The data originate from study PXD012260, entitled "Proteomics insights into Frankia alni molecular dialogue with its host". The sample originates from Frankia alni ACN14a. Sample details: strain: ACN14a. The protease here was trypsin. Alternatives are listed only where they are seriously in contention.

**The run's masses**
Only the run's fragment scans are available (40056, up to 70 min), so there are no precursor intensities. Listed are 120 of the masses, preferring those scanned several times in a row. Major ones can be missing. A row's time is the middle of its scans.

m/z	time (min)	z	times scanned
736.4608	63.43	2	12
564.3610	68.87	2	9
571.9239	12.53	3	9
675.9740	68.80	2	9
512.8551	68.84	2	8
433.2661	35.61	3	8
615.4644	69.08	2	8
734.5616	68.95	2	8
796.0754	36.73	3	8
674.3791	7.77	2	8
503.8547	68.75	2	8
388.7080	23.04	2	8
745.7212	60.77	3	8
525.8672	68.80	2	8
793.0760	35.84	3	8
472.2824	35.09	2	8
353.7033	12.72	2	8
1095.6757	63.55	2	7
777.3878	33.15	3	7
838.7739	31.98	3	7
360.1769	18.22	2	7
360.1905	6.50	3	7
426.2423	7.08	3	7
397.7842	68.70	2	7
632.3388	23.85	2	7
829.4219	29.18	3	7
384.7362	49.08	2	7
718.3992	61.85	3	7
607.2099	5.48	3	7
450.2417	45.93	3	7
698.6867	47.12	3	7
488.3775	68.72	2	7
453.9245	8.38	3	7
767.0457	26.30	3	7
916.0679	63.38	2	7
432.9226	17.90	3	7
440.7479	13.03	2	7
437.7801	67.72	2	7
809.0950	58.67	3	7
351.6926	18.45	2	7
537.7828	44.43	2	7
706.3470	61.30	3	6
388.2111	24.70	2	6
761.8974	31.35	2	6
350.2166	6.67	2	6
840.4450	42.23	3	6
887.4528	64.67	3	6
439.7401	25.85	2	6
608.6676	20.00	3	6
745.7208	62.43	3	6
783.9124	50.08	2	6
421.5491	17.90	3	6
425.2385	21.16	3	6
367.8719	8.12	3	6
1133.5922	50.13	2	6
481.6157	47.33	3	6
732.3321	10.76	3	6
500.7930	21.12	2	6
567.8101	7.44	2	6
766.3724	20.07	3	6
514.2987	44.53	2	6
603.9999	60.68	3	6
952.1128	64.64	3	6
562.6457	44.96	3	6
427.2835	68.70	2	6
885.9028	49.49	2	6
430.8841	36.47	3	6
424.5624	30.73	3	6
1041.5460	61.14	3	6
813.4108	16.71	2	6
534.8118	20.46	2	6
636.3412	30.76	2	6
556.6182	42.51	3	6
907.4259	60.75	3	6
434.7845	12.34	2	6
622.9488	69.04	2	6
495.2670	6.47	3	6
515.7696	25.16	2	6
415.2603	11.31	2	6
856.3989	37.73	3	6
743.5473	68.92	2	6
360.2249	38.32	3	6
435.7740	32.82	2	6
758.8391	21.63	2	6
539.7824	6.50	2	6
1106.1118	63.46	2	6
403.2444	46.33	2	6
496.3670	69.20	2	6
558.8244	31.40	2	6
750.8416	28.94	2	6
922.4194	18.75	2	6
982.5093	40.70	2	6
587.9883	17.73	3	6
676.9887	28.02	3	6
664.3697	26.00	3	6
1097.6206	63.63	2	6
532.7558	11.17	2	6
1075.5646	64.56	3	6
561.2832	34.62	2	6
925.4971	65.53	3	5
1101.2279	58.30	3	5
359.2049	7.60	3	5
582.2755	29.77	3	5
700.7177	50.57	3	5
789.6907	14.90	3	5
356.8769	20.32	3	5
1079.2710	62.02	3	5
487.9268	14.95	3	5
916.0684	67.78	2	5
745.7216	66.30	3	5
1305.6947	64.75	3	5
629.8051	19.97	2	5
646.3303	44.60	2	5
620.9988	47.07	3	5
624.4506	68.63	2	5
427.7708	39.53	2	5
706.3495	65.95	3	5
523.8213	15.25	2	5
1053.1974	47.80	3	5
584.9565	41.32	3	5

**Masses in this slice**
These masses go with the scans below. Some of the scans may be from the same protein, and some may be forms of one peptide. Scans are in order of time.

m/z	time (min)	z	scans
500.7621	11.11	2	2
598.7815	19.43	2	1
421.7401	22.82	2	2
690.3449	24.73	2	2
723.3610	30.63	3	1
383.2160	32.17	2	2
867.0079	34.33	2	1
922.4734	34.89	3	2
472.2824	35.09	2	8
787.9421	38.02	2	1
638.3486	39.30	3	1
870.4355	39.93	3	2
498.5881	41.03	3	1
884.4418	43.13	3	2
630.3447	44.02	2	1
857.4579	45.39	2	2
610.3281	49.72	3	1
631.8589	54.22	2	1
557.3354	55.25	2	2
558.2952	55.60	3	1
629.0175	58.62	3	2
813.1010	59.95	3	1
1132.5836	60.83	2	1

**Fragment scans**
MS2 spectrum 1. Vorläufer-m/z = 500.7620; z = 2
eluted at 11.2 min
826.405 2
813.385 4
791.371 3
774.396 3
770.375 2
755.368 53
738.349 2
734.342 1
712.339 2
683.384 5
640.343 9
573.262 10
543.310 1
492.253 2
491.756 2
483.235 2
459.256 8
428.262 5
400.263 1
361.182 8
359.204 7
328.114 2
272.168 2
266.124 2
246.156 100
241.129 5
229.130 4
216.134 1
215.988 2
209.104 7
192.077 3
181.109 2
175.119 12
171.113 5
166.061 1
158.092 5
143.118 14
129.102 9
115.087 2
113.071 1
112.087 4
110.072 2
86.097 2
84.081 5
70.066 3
What each peak is: y2 (246.16), b7 (755.37), a2 (143.12), y1 (175.12), y5 (573.26), b6 (640.34), y3 (361.18), b4 (428.26), b2 (171.11), y1-NH3 (158.09), imm(R-NH3) (112.09), y2-NH3 (229.13), y7-NH3 (813.39), imm(P) (70.07), imm(L/I) (86.10), prec-NH3²⁺ (492.25), b8 (826.41), y6-NH3 (712.34), prec-H2O²⁺ (491.76), internal PDD (328.11)
Proposed peptide: GITRPDDAR (99%)
Protein: FMN-dependent alpha-hydroxy acid dehydrogenase (FRAAL3579, Q0RJT8)

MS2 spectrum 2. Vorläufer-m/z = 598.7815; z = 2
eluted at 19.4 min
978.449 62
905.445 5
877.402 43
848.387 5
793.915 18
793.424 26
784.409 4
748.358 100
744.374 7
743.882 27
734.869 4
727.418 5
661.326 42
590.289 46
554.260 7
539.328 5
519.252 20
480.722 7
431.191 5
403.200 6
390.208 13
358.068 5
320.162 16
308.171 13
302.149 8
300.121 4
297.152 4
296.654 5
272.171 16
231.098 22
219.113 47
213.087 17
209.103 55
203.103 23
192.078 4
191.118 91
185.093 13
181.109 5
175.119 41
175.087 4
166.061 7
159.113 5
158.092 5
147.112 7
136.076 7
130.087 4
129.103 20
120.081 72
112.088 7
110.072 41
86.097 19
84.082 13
What each peak is: y7 (748.36), a2 (191.12), imm(F) (120.08), y9 (978.45), b2 (219.11), y5 (590.29), y8 (877.40), y6 (661.33), y1 (175.12), internal TE-CO (203.10), internal TE (231.10), y4 (519.25), internal TE-H2O (213.09), b3 (320.16), y3 (390.21), b3-H2O (302.15), imm(R-NH3) (112.09), y9-H2O²⁺ (480.72), y10-H2O²⁺ (554.26), b4-H2O (431.19), y1-NH3 (158.09)
Proposed peptide: AFTESAAENTR (99%)
Protein: Anthranilate synthase component I (trpE, Q0RGU4)

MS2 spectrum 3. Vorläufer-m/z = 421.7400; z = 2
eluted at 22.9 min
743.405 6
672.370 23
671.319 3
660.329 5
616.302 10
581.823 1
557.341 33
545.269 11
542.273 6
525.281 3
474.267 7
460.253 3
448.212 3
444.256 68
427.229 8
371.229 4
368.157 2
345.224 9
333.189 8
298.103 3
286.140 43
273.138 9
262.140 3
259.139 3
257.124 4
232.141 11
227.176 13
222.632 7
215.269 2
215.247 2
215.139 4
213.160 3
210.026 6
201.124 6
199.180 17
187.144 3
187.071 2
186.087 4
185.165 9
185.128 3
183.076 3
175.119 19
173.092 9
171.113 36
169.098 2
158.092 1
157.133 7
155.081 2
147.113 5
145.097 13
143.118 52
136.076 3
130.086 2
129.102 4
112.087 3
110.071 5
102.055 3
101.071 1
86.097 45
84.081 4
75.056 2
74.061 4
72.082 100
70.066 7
What each peak is: imm(V) (72.08), y4 (444.26), a2 (143.12), imm(L/I) (86.10), b3 (286.14), b2 (171.11), y5 (557.34), y6 (672.37), y1 (175.12), internal AT-CO (145.10), internal AT (173.09), y4-NH3 (427.23), y4²⁺ (222.63), imm(P) (70.07), y7 (743.41), imm(T) (74.06), imm(R-NH3) (112.09), y2-NH3 (259.14), internal AT-H2O (155.08), internal AD (187.07), internal PA (169.10), y1-NH3 (158.09)
Proposed peptide: VADLPATR (99%)
Protein: FMN-dependent alpha-hydroxy acid dehydrogenase (FRAAL3579, Q0RJT8)

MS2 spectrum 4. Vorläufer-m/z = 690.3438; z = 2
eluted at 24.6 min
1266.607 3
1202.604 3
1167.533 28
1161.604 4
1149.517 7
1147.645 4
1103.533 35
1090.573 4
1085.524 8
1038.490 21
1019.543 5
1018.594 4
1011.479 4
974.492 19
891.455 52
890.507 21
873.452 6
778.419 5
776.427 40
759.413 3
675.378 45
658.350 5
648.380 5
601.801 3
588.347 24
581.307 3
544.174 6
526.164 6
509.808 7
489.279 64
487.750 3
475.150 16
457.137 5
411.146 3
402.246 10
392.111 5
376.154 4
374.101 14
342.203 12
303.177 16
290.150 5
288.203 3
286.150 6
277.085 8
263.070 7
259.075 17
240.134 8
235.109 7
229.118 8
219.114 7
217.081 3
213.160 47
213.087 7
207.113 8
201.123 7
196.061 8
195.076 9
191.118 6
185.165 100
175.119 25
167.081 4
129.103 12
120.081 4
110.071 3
What each peak is: a2 (185.17), y4 (489.28), y8 (891.46), b2 (213.16), y6 (675.38), y7 (776.43), y10-CH4SO (1103.53), y10 (1167.53), y1 (175.12), y5 (588.35), y9 (1038.49), y9-CH4SO (974.49), internal EM(ox)-H2O (259.08), y2 (303.18), internal EM(ox)D-H2O (374.10), b3 (342.20), y3 (402.25), internal EM(ox) (277.09), internal VE (229.12), internal VE-CO (201.12), y10-H2O (1149.52), internal M(ox)D (263.07), y2-NH3 (286.15), y6-NH3 (658.35), internal EM(ox)D (392.11), internal VEM(ox) (376.15), y11-CH4SO (1202.60), y11 (1266.61), internal DT (217.08)
Proposed peptide: IVEM(ox)DTSVSVQR (99%)
Protein: Acetolactate synthase small subunit (ilvH, Q0RDI7)

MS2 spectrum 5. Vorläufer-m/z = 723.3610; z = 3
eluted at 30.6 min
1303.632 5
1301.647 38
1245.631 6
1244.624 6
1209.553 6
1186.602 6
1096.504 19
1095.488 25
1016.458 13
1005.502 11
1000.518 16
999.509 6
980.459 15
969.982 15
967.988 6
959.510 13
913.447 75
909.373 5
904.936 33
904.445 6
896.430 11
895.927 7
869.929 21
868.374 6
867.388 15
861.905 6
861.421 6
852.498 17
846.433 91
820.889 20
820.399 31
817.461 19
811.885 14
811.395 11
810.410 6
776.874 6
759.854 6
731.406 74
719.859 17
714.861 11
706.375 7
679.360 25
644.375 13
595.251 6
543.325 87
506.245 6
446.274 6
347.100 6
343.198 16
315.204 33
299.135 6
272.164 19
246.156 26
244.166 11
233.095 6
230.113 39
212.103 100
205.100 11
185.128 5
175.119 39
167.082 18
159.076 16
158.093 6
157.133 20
What each peak is: b3-H2O (212.10), y8 (846.43), y5 (543.33), y18²⁺ (913.45), y7 (731.41), b3 (230.11), y1 (175.12), y13 (1301.65), y18-NH3²⁺ (904.94), a4 (315.20), y16²⁺ (820.40), y17²⁺ (869.93), internal AI-CO (157.13), y5²⁺ (272.16), y14²⁺ (719.86), b2 (159.08), b4 (343.20), y19²⁺ (969.98), y16-NH3²⁺ (811.89), y9 (959.51), y6 (644.38), y20²⁺ (1005.50), y16-H2O²⁺ (811.40), y1-NH3 (158.09), y15²⁺ (776.87), b13 (1209.55), y18-H2O²⁺ (904.45), y17-NH3²⁺ (861.42), y4 (446.27), b18²⁺ (861.91), y12 isotope (1245.63), y12 (1244.62), internal AI (185.13)
Proposed peptide: ASAISVSNHGGNNLDSTPASIR (99%)
Protein: FMN-dependent alpha-hydroxy acid dehydrogenase (FRAAL3579, Q0RJT8)

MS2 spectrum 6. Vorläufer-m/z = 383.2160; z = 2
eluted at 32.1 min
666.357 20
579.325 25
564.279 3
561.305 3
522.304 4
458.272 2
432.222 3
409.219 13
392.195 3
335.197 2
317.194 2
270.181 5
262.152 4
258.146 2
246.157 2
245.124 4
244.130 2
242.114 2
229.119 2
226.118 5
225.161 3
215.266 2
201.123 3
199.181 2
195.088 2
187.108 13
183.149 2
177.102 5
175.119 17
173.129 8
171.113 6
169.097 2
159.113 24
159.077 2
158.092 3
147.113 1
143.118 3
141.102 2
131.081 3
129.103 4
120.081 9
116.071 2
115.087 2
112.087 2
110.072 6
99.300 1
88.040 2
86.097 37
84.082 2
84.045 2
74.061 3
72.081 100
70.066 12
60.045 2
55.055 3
What each peak is: imm(V) (72.08), imm(L/I) (86.10), y5 (579.33), a2 (159.11), y6 (666.36), y1 (175.12), b2 (187.11), y3 (409.22), imm(F) (120.08), internal GL (171.11), b3-H2O (226.12), y2-NH3 (245.12), y2 (262.15), y4 (522.30), y1-NH3 (158.09), y3-NH3 (392.20), internal GL-CO (143.12), imm(S) (60.05), internal SGL (258.15), imm(R-NH3) (112.09), b3 (244.13), b2-H2O (169.10)
Proposed peptide: VSGLFSR (99%)
Protein: Acetolactate synthase small subunit (ilvH, Q0RDI7)

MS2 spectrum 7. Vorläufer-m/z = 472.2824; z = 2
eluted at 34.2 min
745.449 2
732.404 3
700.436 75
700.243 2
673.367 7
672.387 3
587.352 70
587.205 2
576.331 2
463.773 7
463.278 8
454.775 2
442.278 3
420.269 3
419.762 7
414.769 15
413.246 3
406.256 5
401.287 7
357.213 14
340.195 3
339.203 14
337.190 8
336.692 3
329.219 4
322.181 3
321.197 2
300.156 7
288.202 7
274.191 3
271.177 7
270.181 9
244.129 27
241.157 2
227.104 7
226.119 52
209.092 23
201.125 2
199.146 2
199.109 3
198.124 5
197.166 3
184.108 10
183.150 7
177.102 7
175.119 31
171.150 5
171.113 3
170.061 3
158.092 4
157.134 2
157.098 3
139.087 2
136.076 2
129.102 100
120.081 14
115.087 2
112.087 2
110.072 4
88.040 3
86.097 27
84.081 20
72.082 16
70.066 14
What each peak is: y6 (700.44), y5 (587.35), b2-H2O (226.12), y1 (175.12), b2 (244.13), imm(L/I) (86.10), imm(K-NH3) (84.08), y7²⁺ (414.77), b3 (357.21), b3-H2O (339.20), prec-H2O²⁺ (463.28), y2 (288.20), y3 (401.29), prec-NH3²⁺ (463.77), internal LDA (300.16), y2-NH3 (271.18), b2-NH3 (227.10), y7-NH3²⁺ (406.26), y1-NH3 (158.09), a3 (329.22), a1 (88.04), imm(R-NH3) (112.09)
Proposed peptide: DKLDALIR (85%); or DKLLDALR (10%)
Another sequence also explains some of the peaks.
Protein: Acetolactate synthase small subunit (ilvH, Q0RDI7)

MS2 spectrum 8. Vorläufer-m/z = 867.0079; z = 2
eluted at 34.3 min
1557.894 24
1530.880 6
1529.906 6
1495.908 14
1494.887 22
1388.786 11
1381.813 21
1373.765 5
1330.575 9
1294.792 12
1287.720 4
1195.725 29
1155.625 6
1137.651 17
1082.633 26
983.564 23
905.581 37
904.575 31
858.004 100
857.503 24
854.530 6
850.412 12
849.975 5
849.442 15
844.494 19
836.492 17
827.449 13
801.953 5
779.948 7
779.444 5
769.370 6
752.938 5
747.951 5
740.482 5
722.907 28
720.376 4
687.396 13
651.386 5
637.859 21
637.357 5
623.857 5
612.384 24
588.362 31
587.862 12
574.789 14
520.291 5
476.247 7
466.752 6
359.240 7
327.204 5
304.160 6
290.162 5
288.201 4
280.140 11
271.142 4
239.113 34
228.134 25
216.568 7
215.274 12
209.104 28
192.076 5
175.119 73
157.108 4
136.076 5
What each peak is: prec-H2O²⁺ (858.00), y1 (175.12), b2 (239.11), y11 (1195.73), y10 (1082.63), y6 (612.38), y9 (983.56), y14 (1494.89), y13 (1381.81), y12 (1294.79), b15²⁺ (779.95), y3 (359.24), y8 (854.53), b6 (651.39), b5-H2O (520.29), y14²⁺ (747.95), y7 (740.48), y1-H2O (157.11)
Proposed peptide: HTLSVLVENKPGVLAR (99%)
Protein: Acetolactate synthase small subunit (ilvH, Q0RDI7)

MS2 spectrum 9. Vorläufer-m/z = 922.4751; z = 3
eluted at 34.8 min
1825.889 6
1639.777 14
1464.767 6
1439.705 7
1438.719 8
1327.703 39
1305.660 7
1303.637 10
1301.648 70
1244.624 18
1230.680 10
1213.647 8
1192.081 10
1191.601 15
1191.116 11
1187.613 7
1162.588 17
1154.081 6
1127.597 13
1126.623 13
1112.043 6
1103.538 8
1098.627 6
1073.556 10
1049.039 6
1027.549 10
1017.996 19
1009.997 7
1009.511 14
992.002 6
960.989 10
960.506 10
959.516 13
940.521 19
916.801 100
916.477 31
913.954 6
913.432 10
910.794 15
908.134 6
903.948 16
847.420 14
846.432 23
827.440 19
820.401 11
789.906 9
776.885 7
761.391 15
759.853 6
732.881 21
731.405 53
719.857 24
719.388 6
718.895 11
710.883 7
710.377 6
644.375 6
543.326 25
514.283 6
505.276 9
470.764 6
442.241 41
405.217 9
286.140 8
Relative to scan 5, this peptide measures about 597.34 Da heavier. The peaks in common include that scan's y8, y9, y12, y13, y14²⁺, y15²⁺, y16²⁺ and y18²⁺. Moved by the same mass: scan 5's b3 to 827.44 (b9 here), b4 to 940.52 (b10 here).
What each peak is: prec-NH3³⁺ (916.80), y13 (1301.65), y7 (731.41), b4 (442.24), b14 (1327.70), prec-H2O³⁺ (916.48), y5 (543.33), y14²⁺ (719.86), y8 (846.43), b15²⁺ (732.88), b10 (940.52), b21²⁺ (1018.00), b9 (827.44), y12 (1244.62), y24²⁺ (1162.59), b19²⁺ (903.95), b16²⁺ (761.39), y16 (1639.78), b12 (1126.62), y9 (959.52), y16²⁺ (820.40), y19-H2O²⁺ (960.99), b11 (1027.55), y10 (1073.56), y18²⁺ (913.43), b20²⁺ (960.51), b9-H2O²⁺ (405.22), b11-H2O²⁺ (505.28), b17²⁺ (789.91), y14 (1438.72), b13 (1213.65), internal AVD (286.14), b23-NH3²⁺ (1103.54), y11 (1187.61), y15²⁺ (776.89), y18 (1825.89), b23²⁺ (1112.04), b11²⁺ (514.28), a12 (1098.63), y21²⁺ (1049.04), y24-NH3²⁺ (1154.08), y6 (644.38), b10²⁺ (470.76), b15 (1464.77)
Proposed peptide: RAVDVGASAISVSNHGGNNLDSTPASIR (90%)
Protein: FMN-dependent alpha-hydroxy acid dehydrogenase (FRAAL3579, Q0RJT8)

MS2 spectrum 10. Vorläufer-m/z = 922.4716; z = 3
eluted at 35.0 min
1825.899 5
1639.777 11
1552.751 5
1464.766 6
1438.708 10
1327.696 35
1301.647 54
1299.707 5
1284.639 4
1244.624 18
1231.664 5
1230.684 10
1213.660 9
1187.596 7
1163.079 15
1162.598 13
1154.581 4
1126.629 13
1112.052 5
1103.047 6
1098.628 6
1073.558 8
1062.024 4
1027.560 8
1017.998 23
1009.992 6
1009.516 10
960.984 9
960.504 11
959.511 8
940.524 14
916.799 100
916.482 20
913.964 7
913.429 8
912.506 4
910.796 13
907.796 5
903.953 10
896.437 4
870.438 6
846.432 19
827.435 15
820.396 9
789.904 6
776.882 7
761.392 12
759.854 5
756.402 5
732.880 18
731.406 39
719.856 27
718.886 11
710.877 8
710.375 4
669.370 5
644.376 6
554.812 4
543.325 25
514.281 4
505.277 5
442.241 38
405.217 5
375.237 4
Same precursor as scan 9 and at about the same time. Shared peaks include that scan's y14, y14²⁺, y15²⁺, y16, y16²⁺, y18, y18²⁺ and y24²⁺.
What each peak is: prec-NH3³⁺ (916.80), y13 (1301.65), y7 (731.41), b4 (442.24), b14 (1327.70), y14²⁺ (719.86), y5 (543.33), b21²⁺ (1018.00), prec-H2O³⁺ (916.48), y8 (846.43), y12 (1244.62), b15²⁺ (732.88), b9 (827.44), b10 (940.52), y24²⁺ (1162.60), b12 (1126.63), b16²⁺ (761.39), b20²⁺ (960.50), y16 (1639.78), b19²⁺ (903.95), y14 (1438.71), y19-H2O²⁺ (960.98), b13 (1213.66), y16²⁺ (820.40), y9 (959.51), b11 (1027.56), y18²⁺ (913.43), y10 (1073.56), y15²⁺ (776.88), y11 (1187.60), a12 (1098.63), b17²⁺ (789.90), y27³⁺ (870.44), b23-H2O²⁺ (1103.05), y6 (644.38), b15 (1464.77), b9-H2O²⁺ (405.22), b11-H2O²⁺ (505.28), b7 (669.37), a14 (1299.71), b8 (756.40), y18 (1825.90), y15 (1552.75), b23²⁺ (1112.05), b12-H2O²⁺ (554.81), y3 (375.24), b11²⁺ (514.28), y13-NH3 (1284.64)
Proposed peptide: RAVDVGASAISVSNHGGNNLDSTPASIR (99%)
Protein: FMN-dependent alpha-hydroxy acid dehydrogenase (FRAAL3579, Q0RJT8)

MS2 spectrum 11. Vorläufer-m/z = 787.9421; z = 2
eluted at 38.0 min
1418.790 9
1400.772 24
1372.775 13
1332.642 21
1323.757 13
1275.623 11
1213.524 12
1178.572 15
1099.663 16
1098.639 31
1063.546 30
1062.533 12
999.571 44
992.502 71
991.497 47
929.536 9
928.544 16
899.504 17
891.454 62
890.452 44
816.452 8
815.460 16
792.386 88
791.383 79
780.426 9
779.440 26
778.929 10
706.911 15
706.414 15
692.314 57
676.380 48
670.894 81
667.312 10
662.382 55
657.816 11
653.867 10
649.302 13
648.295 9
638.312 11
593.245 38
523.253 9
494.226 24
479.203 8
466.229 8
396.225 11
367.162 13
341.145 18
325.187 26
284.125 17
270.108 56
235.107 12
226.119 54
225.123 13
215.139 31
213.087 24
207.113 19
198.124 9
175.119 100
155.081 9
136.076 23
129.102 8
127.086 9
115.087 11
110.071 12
What each peak is: y1 (175.12), y12²⁺ (670.89), y12-NH3²⁺ (662.38), y6 (676.38), y9-NH3 (999.57), y10-NH3 (1098.64), internal PQV (325.19), prec-NH3²⁺ (779.44), b13 (1400.77), imm(Y) (136.08), a2 (207.11), b8 (899.50), y8-NH3 (928.54), y7-NH3 (815.46), y13²⁺ isotope (706.91), y13²⁺ (706.41), a13 (1372.78), y12-NH3 (1323.76), b2 (235.11), internal APQV (396.23), prec-H2O²⁺ (778.93)
Proposed peptide: YAPQVALRPGYLAR (90%)
Protein: FMN-dependent alpha-hydroxy acid dehydrogenase (FRAAL3579, Q0RJT8)

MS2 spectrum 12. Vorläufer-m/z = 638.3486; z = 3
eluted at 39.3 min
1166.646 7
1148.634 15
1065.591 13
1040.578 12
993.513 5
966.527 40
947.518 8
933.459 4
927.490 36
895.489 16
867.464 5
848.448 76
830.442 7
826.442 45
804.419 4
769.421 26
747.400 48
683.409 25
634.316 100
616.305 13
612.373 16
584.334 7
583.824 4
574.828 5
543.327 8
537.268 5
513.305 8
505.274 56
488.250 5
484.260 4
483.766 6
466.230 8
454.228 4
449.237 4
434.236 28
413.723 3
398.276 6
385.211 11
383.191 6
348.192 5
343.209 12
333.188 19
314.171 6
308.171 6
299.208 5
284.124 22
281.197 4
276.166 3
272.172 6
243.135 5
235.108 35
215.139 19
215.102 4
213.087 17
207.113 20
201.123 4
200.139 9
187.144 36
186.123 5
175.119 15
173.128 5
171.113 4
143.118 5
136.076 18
What each peak is: y6 (634.32), y8 (848.45), y5 (505.27), y7 (747.40), b10 (966.53), internal TI-CO (187.14), y4 (434.24), b7 (683.41), internal APD (284.12), internal TI (215.14), y3 (333.19), internal PD (213.09), b6 (612.37), b9 (895.49), b12-H2O (1148.63), y1 (175.12), b11 (1065.59), y6-H2O (616.31), internal VDVA (385.21), b2 (200.14), b5 (513.31), y9 (947.52), y8-H2O (830.44), b12 (1166.65), internal DVAP (383.19), b4 (398.28), internal VVD (314.17), b10²⁺ (483.77), internal VA-CO (143.12), b3 (299.21), internal IE (243.14), internal VT-CO (173.13), y5-NH3 (488.25), internal VA (171.11), internal VT (201.12), b12²⁺ (583.82), b3-H2O (281.20), internal VD (215.10), y2 (276.17)
Proposed peptide: AKVVDVAPDAVTIEATGTR (99%)
Protein: Acetolactate synthase small subunit (ilvH, Q0RDI7)
Another precursor seems to contribute: YALTGPESLPAR (2+, m/z 637.84): b2 (235.11), y3 (343.21), b3 (348.19), b4 (449.24), y5 (543.33), y7 (769.42), y8 (826.44), y9 (927.49), y10 (1040.58)

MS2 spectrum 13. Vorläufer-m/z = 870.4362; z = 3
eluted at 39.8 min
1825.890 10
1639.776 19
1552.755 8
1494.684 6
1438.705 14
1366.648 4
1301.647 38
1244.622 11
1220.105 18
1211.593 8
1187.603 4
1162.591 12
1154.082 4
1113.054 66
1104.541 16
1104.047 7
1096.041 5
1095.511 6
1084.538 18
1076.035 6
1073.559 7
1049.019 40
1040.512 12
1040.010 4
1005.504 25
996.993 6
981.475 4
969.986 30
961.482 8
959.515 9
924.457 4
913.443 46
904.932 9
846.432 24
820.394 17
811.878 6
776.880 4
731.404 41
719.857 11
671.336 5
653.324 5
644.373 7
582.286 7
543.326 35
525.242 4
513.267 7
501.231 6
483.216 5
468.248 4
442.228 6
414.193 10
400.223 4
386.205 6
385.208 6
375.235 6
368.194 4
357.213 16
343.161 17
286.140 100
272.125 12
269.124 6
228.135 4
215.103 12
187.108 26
Compared with scan 10, this peptide measures about 156.11 Da lighter. Recurring here: scan 10's y14²⁺, y15, y15²⁺, y16, y16²⁺, y18, y18²⁺ and y24²⁺. Moved by the same mass: that scan's b4 to 286.14 (b3 here), b7 to 513.27 (b6 here), b9 to 671.34 (b8 here).
What each peak is: b3 (286.14), y23²⁺ (1113.05), y18²⁺ (913.44), y7 (731.40), y21²⁺ (1049.02), y13 (1301.65), y5 (543.33), y19²⁺ (969.99), internal SV (187.11), y20²⁺ (1005.50), y8 (846.43), y16 (1639.78), y25²⁺ (1220.11), y22²⁺ (1084.54), internal NLD (343.16), y16²⁺ (820.39), y23-NH3²⁺ (1104.54), a4 (357.21), y14 (1438.71), y24²⁺ (1162.59), internal DVG (272.13), y21-NH3²⁺ (1040.51), internal VD (215.10), y14²⁺ (719.86), y12 (1244.62), y18 (1825.89), y18-NH3²⁺ (904.93), y9 (959.52), y15 (1552.76), y25-NH3²⁺ (1211.59), b7-H2O (582.29), y23-H2O²⁺ (1104.05), y6 (644.37), b6 (513.27), y10 (1073.56), b5 (442.23), y3 (375.24), y16-NH3²⁺ (811.88), b4 (385.21), y22-NH3²⁺ (1076.04), y20-NH3²⁺ (996.99), b8-H2O (653.32), b8 (671.34), y21-H2O²⁺ (1040.01), y11 (1187.60), y15²⁺ (776.88), internal NL (228.14)
Proposed peptide: AVDVGASAISVSNHGGNNLDSTPASIR (99%)
Protein: FMN-dependent alpha-hydroxy acid dehydrogenase (FRAAL3579, Q0RJT8)

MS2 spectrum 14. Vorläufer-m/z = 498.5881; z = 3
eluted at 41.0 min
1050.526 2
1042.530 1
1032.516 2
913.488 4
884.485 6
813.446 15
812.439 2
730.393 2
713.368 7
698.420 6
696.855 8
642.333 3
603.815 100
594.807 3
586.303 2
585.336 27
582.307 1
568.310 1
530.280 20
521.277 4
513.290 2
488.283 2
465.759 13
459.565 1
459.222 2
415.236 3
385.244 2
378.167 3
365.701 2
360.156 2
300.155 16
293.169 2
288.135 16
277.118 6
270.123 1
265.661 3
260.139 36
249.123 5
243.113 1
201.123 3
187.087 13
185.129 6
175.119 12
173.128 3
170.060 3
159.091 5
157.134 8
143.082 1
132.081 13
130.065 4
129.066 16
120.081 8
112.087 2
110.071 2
What each peak is: y10²⁺ (603.82), a2 (260.14), y9²⁺ (530.28), internal VAE (300.16), b2 (288.14), y8²⁺ (465.76), y1 (175.12), y11²⁺ (696.86), imm(F) (120.08), y6-NH3 (713.37), internal FE (277.12), internal FE-CO (249.12), imm(W) (159.09), y8-NH3 (913.49), y9-H2O²⁺ (521.28), internal FET (378.17), y5-NH3 (642.33), internal TV-CO (173.13), y10-H2O²⁺ (594.81), y7²⁺ (415.24), y4²⁺ (265.66), internal TV (201.12), y4-NH3 (513.29), y6 (730.39), internal FET-H2O (360.16), y6²⁺ (365.70), y7-NH3 (812.44), imm(R-NH3) (112.09), b2-H2O (270.12), y9-NH3 (1042.53)
Proposed peptide: TWFETVAEAQRR (99%)
Protein: FMN-dependent alpha-hydroxy acid dehydrogenase (FRAAL3579, Q0RJT8)

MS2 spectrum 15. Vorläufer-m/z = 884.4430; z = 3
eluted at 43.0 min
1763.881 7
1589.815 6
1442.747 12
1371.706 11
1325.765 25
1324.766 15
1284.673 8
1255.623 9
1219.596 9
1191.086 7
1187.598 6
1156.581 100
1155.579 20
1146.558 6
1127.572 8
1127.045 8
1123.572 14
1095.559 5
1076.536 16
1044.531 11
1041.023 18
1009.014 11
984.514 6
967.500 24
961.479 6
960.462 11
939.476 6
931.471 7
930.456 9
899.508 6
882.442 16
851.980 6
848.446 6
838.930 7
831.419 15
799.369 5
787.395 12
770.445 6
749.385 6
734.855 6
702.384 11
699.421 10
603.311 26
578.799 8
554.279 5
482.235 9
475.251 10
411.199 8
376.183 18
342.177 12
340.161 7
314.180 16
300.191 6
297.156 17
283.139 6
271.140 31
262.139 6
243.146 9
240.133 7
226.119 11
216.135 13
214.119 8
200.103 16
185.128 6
What each peak is: y11 (1156.58), b4 (271.14), y6 (603.31), y19²⁺ (967.50), y23²⁺ (1155.58), y20²⁺ (1041.02), y3 (376.18), internal AAG (200.10), y17²⁺ (882.44), a5 (314.18), y21²⁺ (1076.54), y8 (831.42), y23-CH4SO²⁺ (1123.57), internal SK (216.14), y14 (1442.75), b5 (342.18), y7 (702.38), y9 (960.46), y20-CH4SO²⁺ (1009.01), y13 (1371.71), y21-CH4SO²⁺ (1044.53), y4 (475.25), a4 (243.15), b7-H2O (482.24), y25²⁺ (1219.60), y22²⁺ (1127.05), b3 (214.12), y11²⁺ (578.80), y12 (1284.67), y17 (1763.88), y16²⁺ (838.93), y24²⁺ (1191.09), y15 (1589.82), y23-H2O²⁺ (1146.56), y25-CH4SO²⁺ (1187.60), y2 (262.14), internal PVEEV (554.28)
Proposed peptide: AAAGAGTAM(ox)GLSSFASKPVEEVGAVNDK (90%)
Protein: FMN-dependent alpha-hydroxy acid dehydrogenase (FRAAL3579, Q0RJT8)

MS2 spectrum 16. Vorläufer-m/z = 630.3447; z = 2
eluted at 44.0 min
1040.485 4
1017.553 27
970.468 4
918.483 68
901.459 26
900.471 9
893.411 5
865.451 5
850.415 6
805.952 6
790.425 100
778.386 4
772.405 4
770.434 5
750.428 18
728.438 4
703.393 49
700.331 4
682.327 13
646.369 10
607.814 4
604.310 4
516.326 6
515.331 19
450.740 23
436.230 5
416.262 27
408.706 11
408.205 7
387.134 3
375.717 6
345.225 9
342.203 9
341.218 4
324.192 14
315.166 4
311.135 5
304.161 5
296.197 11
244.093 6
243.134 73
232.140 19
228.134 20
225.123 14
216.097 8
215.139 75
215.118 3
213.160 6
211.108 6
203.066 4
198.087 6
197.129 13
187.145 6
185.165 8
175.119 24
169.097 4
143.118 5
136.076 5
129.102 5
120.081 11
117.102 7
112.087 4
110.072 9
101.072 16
What each peak is: y8 (790.43), a2 (215.14), b2 (243.13), y9 (918.48), y7 (703.39), y4 (416.26), y10 (1017.55), y9-NH3 (901.46), y1 (175.12), y9-H2O²⁺ (450.74), internal VQ (228.13), y5 (515.33), y2 (232.14), imm(Q) (101.07), b2-H2O (225.12), b3-H2O (324.19), y6 (646.37), y9-H2O (900.47), y3 (345.23), b3 (342.20), internal LV-CO (185.17), internal QS (216.10), internal LV (213.16), internal QS-H2O (198.09), internal VQS (315.17), internal LVQ (341.22), imm(R-NH3) (112.09)
Proposed peptide: ELVQSGMVALGR (99%)
Protein: Acetolactate synthase small subunit (ilvH, Q0RDI7)

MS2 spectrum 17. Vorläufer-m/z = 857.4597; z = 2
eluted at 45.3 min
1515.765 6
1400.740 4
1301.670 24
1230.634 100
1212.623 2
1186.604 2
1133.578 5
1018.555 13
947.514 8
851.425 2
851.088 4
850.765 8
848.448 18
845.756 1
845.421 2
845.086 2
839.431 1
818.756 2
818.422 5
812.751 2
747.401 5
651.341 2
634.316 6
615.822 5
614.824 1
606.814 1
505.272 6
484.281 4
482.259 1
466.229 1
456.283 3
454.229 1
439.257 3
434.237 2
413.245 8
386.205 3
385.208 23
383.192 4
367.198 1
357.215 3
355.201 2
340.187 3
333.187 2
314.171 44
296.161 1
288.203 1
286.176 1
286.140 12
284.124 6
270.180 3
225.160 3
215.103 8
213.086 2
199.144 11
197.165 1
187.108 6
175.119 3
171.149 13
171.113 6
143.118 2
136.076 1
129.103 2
Against scan 12, this peptide measures about 199.12 Da lighter. Recurring here: that scan's y1, y3, y4, y5, y6, y7, y8 and y9. Moved by the same mass: scan 12's b7 to 484.28 (b5 here).
What each peak is: y12 (1230.63), b3 (314.17), y13 (1301.67), internal VDVA (385.21), y8 (848.45), a2 (171.15), y10 (1018.56), internal DVA (286.14), b2 (199.14), internal VD (215.10), y9 (947.51), internal VA (171.11), internal VD-CO (187.11), internal APD (284.12), y15 (1515.77), y5 (505.27), y6 (634.32), y12²⁺ (615.82), y11 (1133.58), y7 (747.40), b5 (484.28), internal DVAP (383.19), y14 (1400.74), y1 (175.12), a5 (456.28), internal VA-CO (143.12), internal PD (213.09), y12-H2O (1212.62), y3 (333.19), y4 (434.24), y13²⁺ (651.34), y12-H2O²⁺ (606.81), b3-H2O (296.16), a3 (286.18)
Proposed peptide: VVDVAPDAVTIEATGTR (90%)
Protein: Acetolactate synthase small subunit (ilvH, Q0RDI7)

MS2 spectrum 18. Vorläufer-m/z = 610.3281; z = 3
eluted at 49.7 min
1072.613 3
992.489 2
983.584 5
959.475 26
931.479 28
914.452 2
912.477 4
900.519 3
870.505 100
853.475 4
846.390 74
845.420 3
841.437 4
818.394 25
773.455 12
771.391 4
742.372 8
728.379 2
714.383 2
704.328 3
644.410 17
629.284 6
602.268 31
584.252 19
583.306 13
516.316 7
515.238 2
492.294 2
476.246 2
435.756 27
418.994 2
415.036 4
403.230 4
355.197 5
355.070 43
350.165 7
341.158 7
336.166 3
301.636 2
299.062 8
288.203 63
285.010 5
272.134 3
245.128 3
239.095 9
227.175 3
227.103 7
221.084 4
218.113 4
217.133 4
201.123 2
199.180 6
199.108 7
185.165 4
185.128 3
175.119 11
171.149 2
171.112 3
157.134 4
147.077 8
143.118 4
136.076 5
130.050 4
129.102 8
What each peak is: y7 (870.51), b7 (846.39), y2 (288.20), b5 (602.27), a8 (931.48), y7²⁺ (435.76), b8 (959.48), a7 (818.39), y5 (644.41), internal PEKLD (583.31), y6 (773.46), y1 (175.12), b6-H2O²⁺ (341.16), internal PE (227.10), b6²⁺ (350.17), y4 (516.32), internal PE-CO (199.11), internal PEK (355.20), y8 (983.58), b13²⁺ (771.39), y3 (403.23), internal PF-CO (217.13), y7-NH3 (853.48), internal PF (245.13), b2 (272.13), y8²⁺ (492.29), b4 (515.24), b5²⁺ (301.64)
Proposed peptide: RDWGSPFIPEKLDLR (99%)
Protein: FMN-dependent alpha-hydroxy acid dehydrogenase (FRAAL3579, Q0RJT8)

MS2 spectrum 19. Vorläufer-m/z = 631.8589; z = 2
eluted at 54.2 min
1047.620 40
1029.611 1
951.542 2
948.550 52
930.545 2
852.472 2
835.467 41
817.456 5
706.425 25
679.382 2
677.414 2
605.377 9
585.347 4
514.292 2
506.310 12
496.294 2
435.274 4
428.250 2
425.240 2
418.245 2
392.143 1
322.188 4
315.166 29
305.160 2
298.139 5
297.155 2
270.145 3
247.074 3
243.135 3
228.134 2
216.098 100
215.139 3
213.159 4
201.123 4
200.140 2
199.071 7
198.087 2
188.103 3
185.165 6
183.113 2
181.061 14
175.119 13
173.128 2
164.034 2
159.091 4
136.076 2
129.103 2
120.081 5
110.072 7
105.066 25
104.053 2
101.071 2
What each peak is: b2 (216.10), y8 (948.55), y7 (835.47), y9 (1047.62), b3 (315.17), y6 (706.43), y1 (175.12), y4 (506.31), y5 (605.38), b2-NH3 (199.07), internal VL-CO (185.17), imm(F) (120.08), y7-H2O (817.46), b3-NH3 (298.14), y2 (322.19), y3 (435.27), internal VL (213.16), internal TV (201.12), internal LE (243.14), a2 (188.10), internal LE-CO (215.14), b4 (428.25), b2-H2O (198.09), imm(Q) (101.07), internal TV-CO (173.13), internal TV-H2O (183.11), y2-NH3 (305.16), y8-H2O (930.55), internal QV-CO (200.14), b3-H2O (297.16), internal QV (228.13), y9-H2O (1029.61)
Proposed peptide: SQVLETVALFR (99%)
Protein: Acetolactate synthase small subunit (ilvH, Q0RDI7)

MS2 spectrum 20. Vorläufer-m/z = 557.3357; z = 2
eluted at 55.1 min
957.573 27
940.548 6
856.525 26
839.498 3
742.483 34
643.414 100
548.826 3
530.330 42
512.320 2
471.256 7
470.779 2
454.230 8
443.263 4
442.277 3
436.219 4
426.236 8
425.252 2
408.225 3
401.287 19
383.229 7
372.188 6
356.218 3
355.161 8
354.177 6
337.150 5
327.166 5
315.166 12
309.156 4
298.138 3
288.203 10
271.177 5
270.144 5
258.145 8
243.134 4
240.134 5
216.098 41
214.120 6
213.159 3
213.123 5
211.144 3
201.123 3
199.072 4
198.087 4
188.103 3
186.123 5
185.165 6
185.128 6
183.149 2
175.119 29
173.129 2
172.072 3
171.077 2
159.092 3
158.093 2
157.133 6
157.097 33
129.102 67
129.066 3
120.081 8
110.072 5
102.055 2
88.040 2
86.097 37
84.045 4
What each peak is: y5 (643.41), a2 (129.10), y4 (530.33), internal TN (216.10), imm(L/I) (86.10), y6 (742.48), b2 (157.10), y1 (175.12), y8 (957.57), y7 (856.53), y3 (401.29), internal VTN (315.17), y2 (288.20), b3 (258.15), b4-NH3 (355.16), b5-NH3 (454.23), b5 (471.26), b4 (372.19), internal VL-CO (185.17), internal NV (214.12), b4-H2O (354.18), y8-NH3 (940.55), internal NV-CO (186.12), b3-H2O (240.13), y2-NH3 (271.18), internal TN-H2O (198.09), a5 (443.26), imm(E-H2O) (84.05), internal LE (243.13), internal VT (201.12), internal VL (213.16), internal LEI (356.22), internal TN-CO (188.10), y7-NH3 (839.50), prec-NH3²⁺ (548.83), y1-NH3 (158.09), imm(E) (102.06), internal VT-CO (173.13), y4-H2O (512.32), y8-NH3²⁺ (470.78)
Proposed peptide: GVTNVLEILR (99%)
Protein: FMN-dependent alpha-hydroxy acid dehydrogenase (FRAAL3579, Q0RJT8)

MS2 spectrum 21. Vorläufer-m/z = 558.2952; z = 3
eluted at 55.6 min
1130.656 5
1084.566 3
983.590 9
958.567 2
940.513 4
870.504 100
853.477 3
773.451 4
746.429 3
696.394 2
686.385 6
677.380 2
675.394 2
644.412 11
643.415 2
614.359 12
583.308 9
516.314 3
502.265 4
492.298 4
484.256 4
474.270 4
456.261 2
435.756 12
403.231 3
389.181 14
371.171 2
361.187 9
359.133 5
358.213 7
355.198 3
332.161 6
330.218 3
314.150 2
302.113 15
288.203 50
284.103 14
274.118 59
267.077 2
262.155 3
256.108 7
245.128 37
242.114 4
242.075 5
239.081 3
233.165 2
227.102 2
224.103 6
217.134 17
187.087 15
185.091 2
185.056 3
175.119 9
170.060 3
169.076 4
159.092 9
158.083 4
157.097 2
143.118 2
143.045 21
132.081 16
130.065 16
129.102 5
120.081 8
Against scan 18, this peptide measures about 156.10 Da lighter. The peaks in common include scan 18's y3, y4, y5, y6, y7, y7²⁺, y8 and y8²⁺. Shifted by that mass: that scan's b4 to 359.13 (b3 here).
What each peak is: y7 (870.50), a2 (274.12), y2 (288.20), internal PF (245.13), internal PF-CO (217.13), b2 (302.11), b2-H2O (284.10), internal GSPF (389.18), y7²⁺ (435.76), y10²⁺ (614.36), y5 (644.41), internal PEKLD (583.31), imm(W) (159.09), y1 (175.12), y8 (983.59), imm(F) (120.08), internal PFI (358.21), y12²⁺ (686.39), internal GSP-H2O (224.10), internal SPF (332.16), y9 (1130.66), b3 (359.13), y6 (773.45), y8²⁺ (492.30), internal GSP (242.11), y4 (516.31), internal PEK (355.20), y3 (403.23), y7-NH3 (853.48), internal PEKLDL (696.39), internal SPF-H2O (314.15), internal PE (227.10), internal SP (185.09), internal SP-CO (157.10), y12-H2O²⁺ (677.38)
Proposed peptide: DWGSPFIPEKLDLR (99%)
Protein: FMN-dependent alpha-hydroxy acid dehydrogenase (FRAAL3579, Q0RJT8)

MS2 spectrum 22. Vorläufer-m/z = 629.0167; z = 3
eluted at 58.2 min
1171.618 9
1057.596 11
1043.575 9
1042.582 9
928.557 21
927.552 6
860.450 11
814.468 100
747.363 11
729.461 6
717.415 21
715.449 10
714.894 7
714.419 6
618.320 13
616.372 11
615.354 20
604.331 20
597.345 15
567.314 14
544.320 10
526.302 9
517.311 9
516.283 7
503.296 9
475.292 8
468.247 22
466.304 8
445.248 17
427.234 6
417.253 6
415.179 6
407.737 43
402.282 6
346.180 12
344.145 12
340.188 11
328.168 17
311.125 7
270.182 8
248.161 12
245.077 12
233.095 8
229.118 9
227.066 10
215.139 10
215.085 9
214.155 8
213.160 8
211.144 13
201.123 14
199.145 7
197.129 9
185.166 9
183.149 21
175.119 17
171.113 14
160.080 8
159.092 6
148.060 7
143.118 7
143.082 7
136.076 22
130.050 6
What each peak is: y7 (814.47), y7²⁺ (407.74), internal PLEQ (468.25), internal LP-CO (183.15), y6 (717.42), y5 (604.33), b6 (615.35), b4 (445.25), b3-H2O (328.17), b6-H2O (597.35), internal VT (201.12), internal PLEQV (567.31), internal VA (171.11), internal LP (211.14), internal VED (344.15), b3 (346.18), internal ED (245.08), y2 (248.16), internal PLE (340.19), internal ED-H2O (227.07), b5 (544.32), internal TI (215.14), internal VE (229.12), internal TI-H2O (197.13), b5-H2O (526.30), y10 (1171.62), internal IV-CO (185.17), b2-H2O (215.09), y9 (1042.58), b2 (233.10), y4 (475.29), internal VVA (270.18), internal IV (213.16), internal VA-CO (143.12), internal VV (199.15), y8 (927.55), a4 (417.25), b7 (714.42), b4-H2O (427.23)
Proposed peptide: MTIVVAVEDLPLEQVTK (99%)
Protein: Acetolactate synthase small subunit (ilvH, Q0RDI7)
Another precursor seems to contribute: QIAFNSGLEGGVVVDKVR (3+, m/z 630.01): y1 (175.12), y3 (402.28), y4 (517.31), y6 (715.45), y9 (928.56), y10 (1057.60)

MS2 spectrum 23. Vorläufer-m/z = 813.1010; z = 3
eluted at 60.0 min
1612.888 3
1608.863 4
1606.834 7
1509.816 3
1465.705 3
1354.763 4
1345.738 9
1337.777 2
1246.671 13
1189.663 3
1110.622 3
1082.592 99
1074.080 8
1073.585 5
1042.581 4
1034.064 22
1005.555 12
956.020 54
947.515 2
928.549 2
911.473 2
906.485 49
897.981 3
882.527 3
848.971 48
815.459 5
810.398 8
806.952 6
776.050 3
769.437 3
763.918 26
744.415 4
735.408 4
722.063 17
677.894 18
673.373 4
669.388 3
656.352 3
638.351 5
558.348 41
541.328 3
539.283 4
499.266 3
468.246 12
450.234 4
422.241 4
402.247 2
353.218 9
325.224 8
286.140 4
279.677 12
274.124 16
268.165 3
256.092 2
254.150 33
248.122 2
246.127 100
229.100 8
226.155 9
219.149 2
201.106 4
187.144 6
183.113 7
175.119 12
What each peak is: a2 (246.13), y21²⁺ (1082.59), y18²⁺ (956.02), y17²⁺ (906.49), y16²⁺ (848.97), y5 (558.35), internal PGV (254.15), y14²⁺ (763.92), y20²⁺ (1034.06), y12²⁺ (677.89), y21³⁺ (722.06), b2 (274.12), internal PGVVD (468.25), y5²⁺ (279.68), y1 (175.12), y19²⁺ (1005.56), internal PGVV (353.22), y21-NH3²⁺ (1074.08), y21-H2O²⁺ (1073.59), internal PGVVDA (539.28), y13²⁺ (735.41), internal VDA (286.14), y15-NH3 (1608.86), y6 (673.37), y14-NH3 (1509.82), y10-NH3 (1110.62), y7-NH3 (769.44), internal LPG (268.17), y6-NH3 (656.35), b9 (911.47)
Proposed peptide: C(cam)LPGVVDAVGDQVEVLLDGGIRR (99%)
Protein: FMN-dependent alpha-hydroxy acid dehydrogenase (FRAAL3579, Q0RJT8)

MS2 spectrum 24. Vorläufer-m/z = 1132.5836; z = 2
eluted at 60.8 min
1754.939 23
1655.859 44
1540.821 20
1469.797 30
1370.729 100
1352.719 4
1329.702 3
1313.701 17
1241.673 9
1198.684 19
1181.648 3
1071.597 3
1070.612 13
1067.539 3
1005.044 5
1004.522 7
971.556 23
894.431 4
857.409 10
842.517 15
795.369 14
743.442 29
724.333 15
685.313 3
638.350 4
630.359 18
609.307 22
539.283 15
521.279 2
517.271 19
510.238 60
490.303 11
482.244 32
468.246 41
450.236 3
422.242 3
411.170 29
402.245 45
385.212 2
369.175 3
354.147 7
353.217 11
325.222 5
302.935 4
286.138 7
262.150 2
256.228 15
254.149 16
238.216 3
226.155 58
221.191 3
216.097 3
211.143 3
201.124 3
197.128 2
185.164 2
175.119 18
What each peak is: y13 (1370.73), b5 (510.24), y4 (402.25), y16 (1655.86), internal PGVVD (468.25), a5 (482.24), y14 (1469.80), b4 (411.17), y7 (743.44), y9 (971.56), y17 (1754.94), b6 (609.31), y15 (1540.82), y5 (517.27), y11 (1198.68), y1 (175.12), y6 (630.36), y12 (1313.70), internal PGV (254.15), internal PGVVDA (539.28), y8 (842.52), b7 (724.33), b8 (795.37), y10 (1070.61), internal PGVV (353.22), b3 (354.15), internal VDA (286.14), y20²⁺ (1004.52), b9 (894.43), y13-H2O (1352.72), internal LP (211.14), y11-NH3 (1181.65), y4-NH3 (385.21)
Proposed peptide: C(pyrocam)LPGVVDAVGDQVEVLLDGGIR (75%)
Protein: FMN-dependent alpha-hydroxy acid dehydrogenase (FRAAL3579, Q0RJT8), if the peptide is right

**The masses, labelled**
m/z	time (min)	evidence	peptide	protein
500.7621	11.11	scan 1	GITRPDDAR	FMN-dependent alpha-hydroxy acid dehydrogenase (Q0RJT8)
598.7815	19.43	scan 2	AFTESAAENTR	trpE
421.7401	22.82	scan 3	VADLPATR	FMN-dependent alpha-hydroxy acid dehydrogenase (Q0RJT8)
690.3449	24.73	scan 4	IVEM(ox)DTSVSVQR	ilvH
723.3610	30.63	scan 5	ASAISVSNHGGNNLDSTPASIR	FMN-dependent alpha-hydroxy acid dehydrogenase (Q0RJT8)
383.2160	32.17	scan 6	VSGLFSR	ilvH
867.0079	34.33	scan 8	HTLSVLVENKPGVLAR	ilvH
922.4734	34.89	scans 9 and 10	RAVDVGASAISVSNHGGNNLDSTPASIR	FMN-dependent alpha-hydroxy acid dehydrogenase (Q0RJT8)
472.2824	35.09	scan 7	DKLDALIR	ilvH
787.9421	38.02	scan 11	YAPQVALRPGYLAR	FMN-dependent alpha-hydroxy acid dehydrogenase (Q0RJT8)
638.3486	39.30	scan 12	AKVVDVAPDAVTIEATGTR	ilvH
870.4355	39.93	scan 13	AVDVGASAISVSNHGGNNLDSTPASIR	FMN-dependent alpha-hydroxy acid dehydrogenase (Q0RJT8)
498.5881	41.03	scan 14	TWFETVAEAQRR	FMN-dependent alpha-hydroxy acid dehydrogenase (Q0RJT8)
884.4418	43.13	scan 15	AAAGAGTAM(ox)GLSSFASKPVEEVGAVNDK	FMN-dependent alpha-hydroxy acid dehydrogenase (Q0RJT8)
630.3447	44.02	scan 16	ELVQSGMVALGR	ilvH
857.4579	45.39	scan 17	VVDVAPDAVTIEATGTR	ilvH
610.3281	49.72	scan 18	RDWGSPFIPEKLDLR	FMN-dependent alpha-hydroxy acid dehydrogenase (Q0RJT8)
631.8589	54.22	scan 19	SQVLETVALFR	ilvH
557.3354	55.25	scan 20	GVTNVLEILR	FMN-dependent alpha-hydroxy acid dehydrogenase (Q0RJT8)
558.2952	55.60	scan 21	DWGSPFIPEKLDLR	FMN-dependent alpha-hydroxy acid dehydrogenase (Q0RJT8)
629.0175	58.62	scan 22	MTIVVAVEDLPLEQVTK	ilvH
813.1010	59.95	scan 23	C(cam)LPGVVDAVGDQVEVLLDGGIRR	FMN-dependent alpha-hydroxy acid dehydrogenase (Q0RJT8)
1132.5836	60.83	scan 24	C(pyrocam)LPGVVDAVGDQVEVLLDGGIR (uncertain)	FMN-dependent alpha-hydroxy acid dehydrogenase (Q0RJT8), if the peptide is right

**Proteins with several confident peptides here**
- Scans 1, 3, 5, 9, 10, 11, 13, 14, 15, 18, 20, 21 and 23: 12 peptides of FMN-dependent alpha-hydroxy acid dehydrogenase (FRAAL3579, Q0RJT8). These scans cover residues 6-17, 56-63, 99-126, 167-181, 186-199, 257-316 and 348-357 of its 392 residues. Scan 24 may belong here too.
- Scans 4, 6, 7, 8, 12, 16, 17, 19 and 22: 9 peptides of Acetolactate synthase small subunit (ilvH, Q0RDI7). These scans cover residues 4-26, 47-63, 74-85, 100-137 and 146-157 of its 174 residues.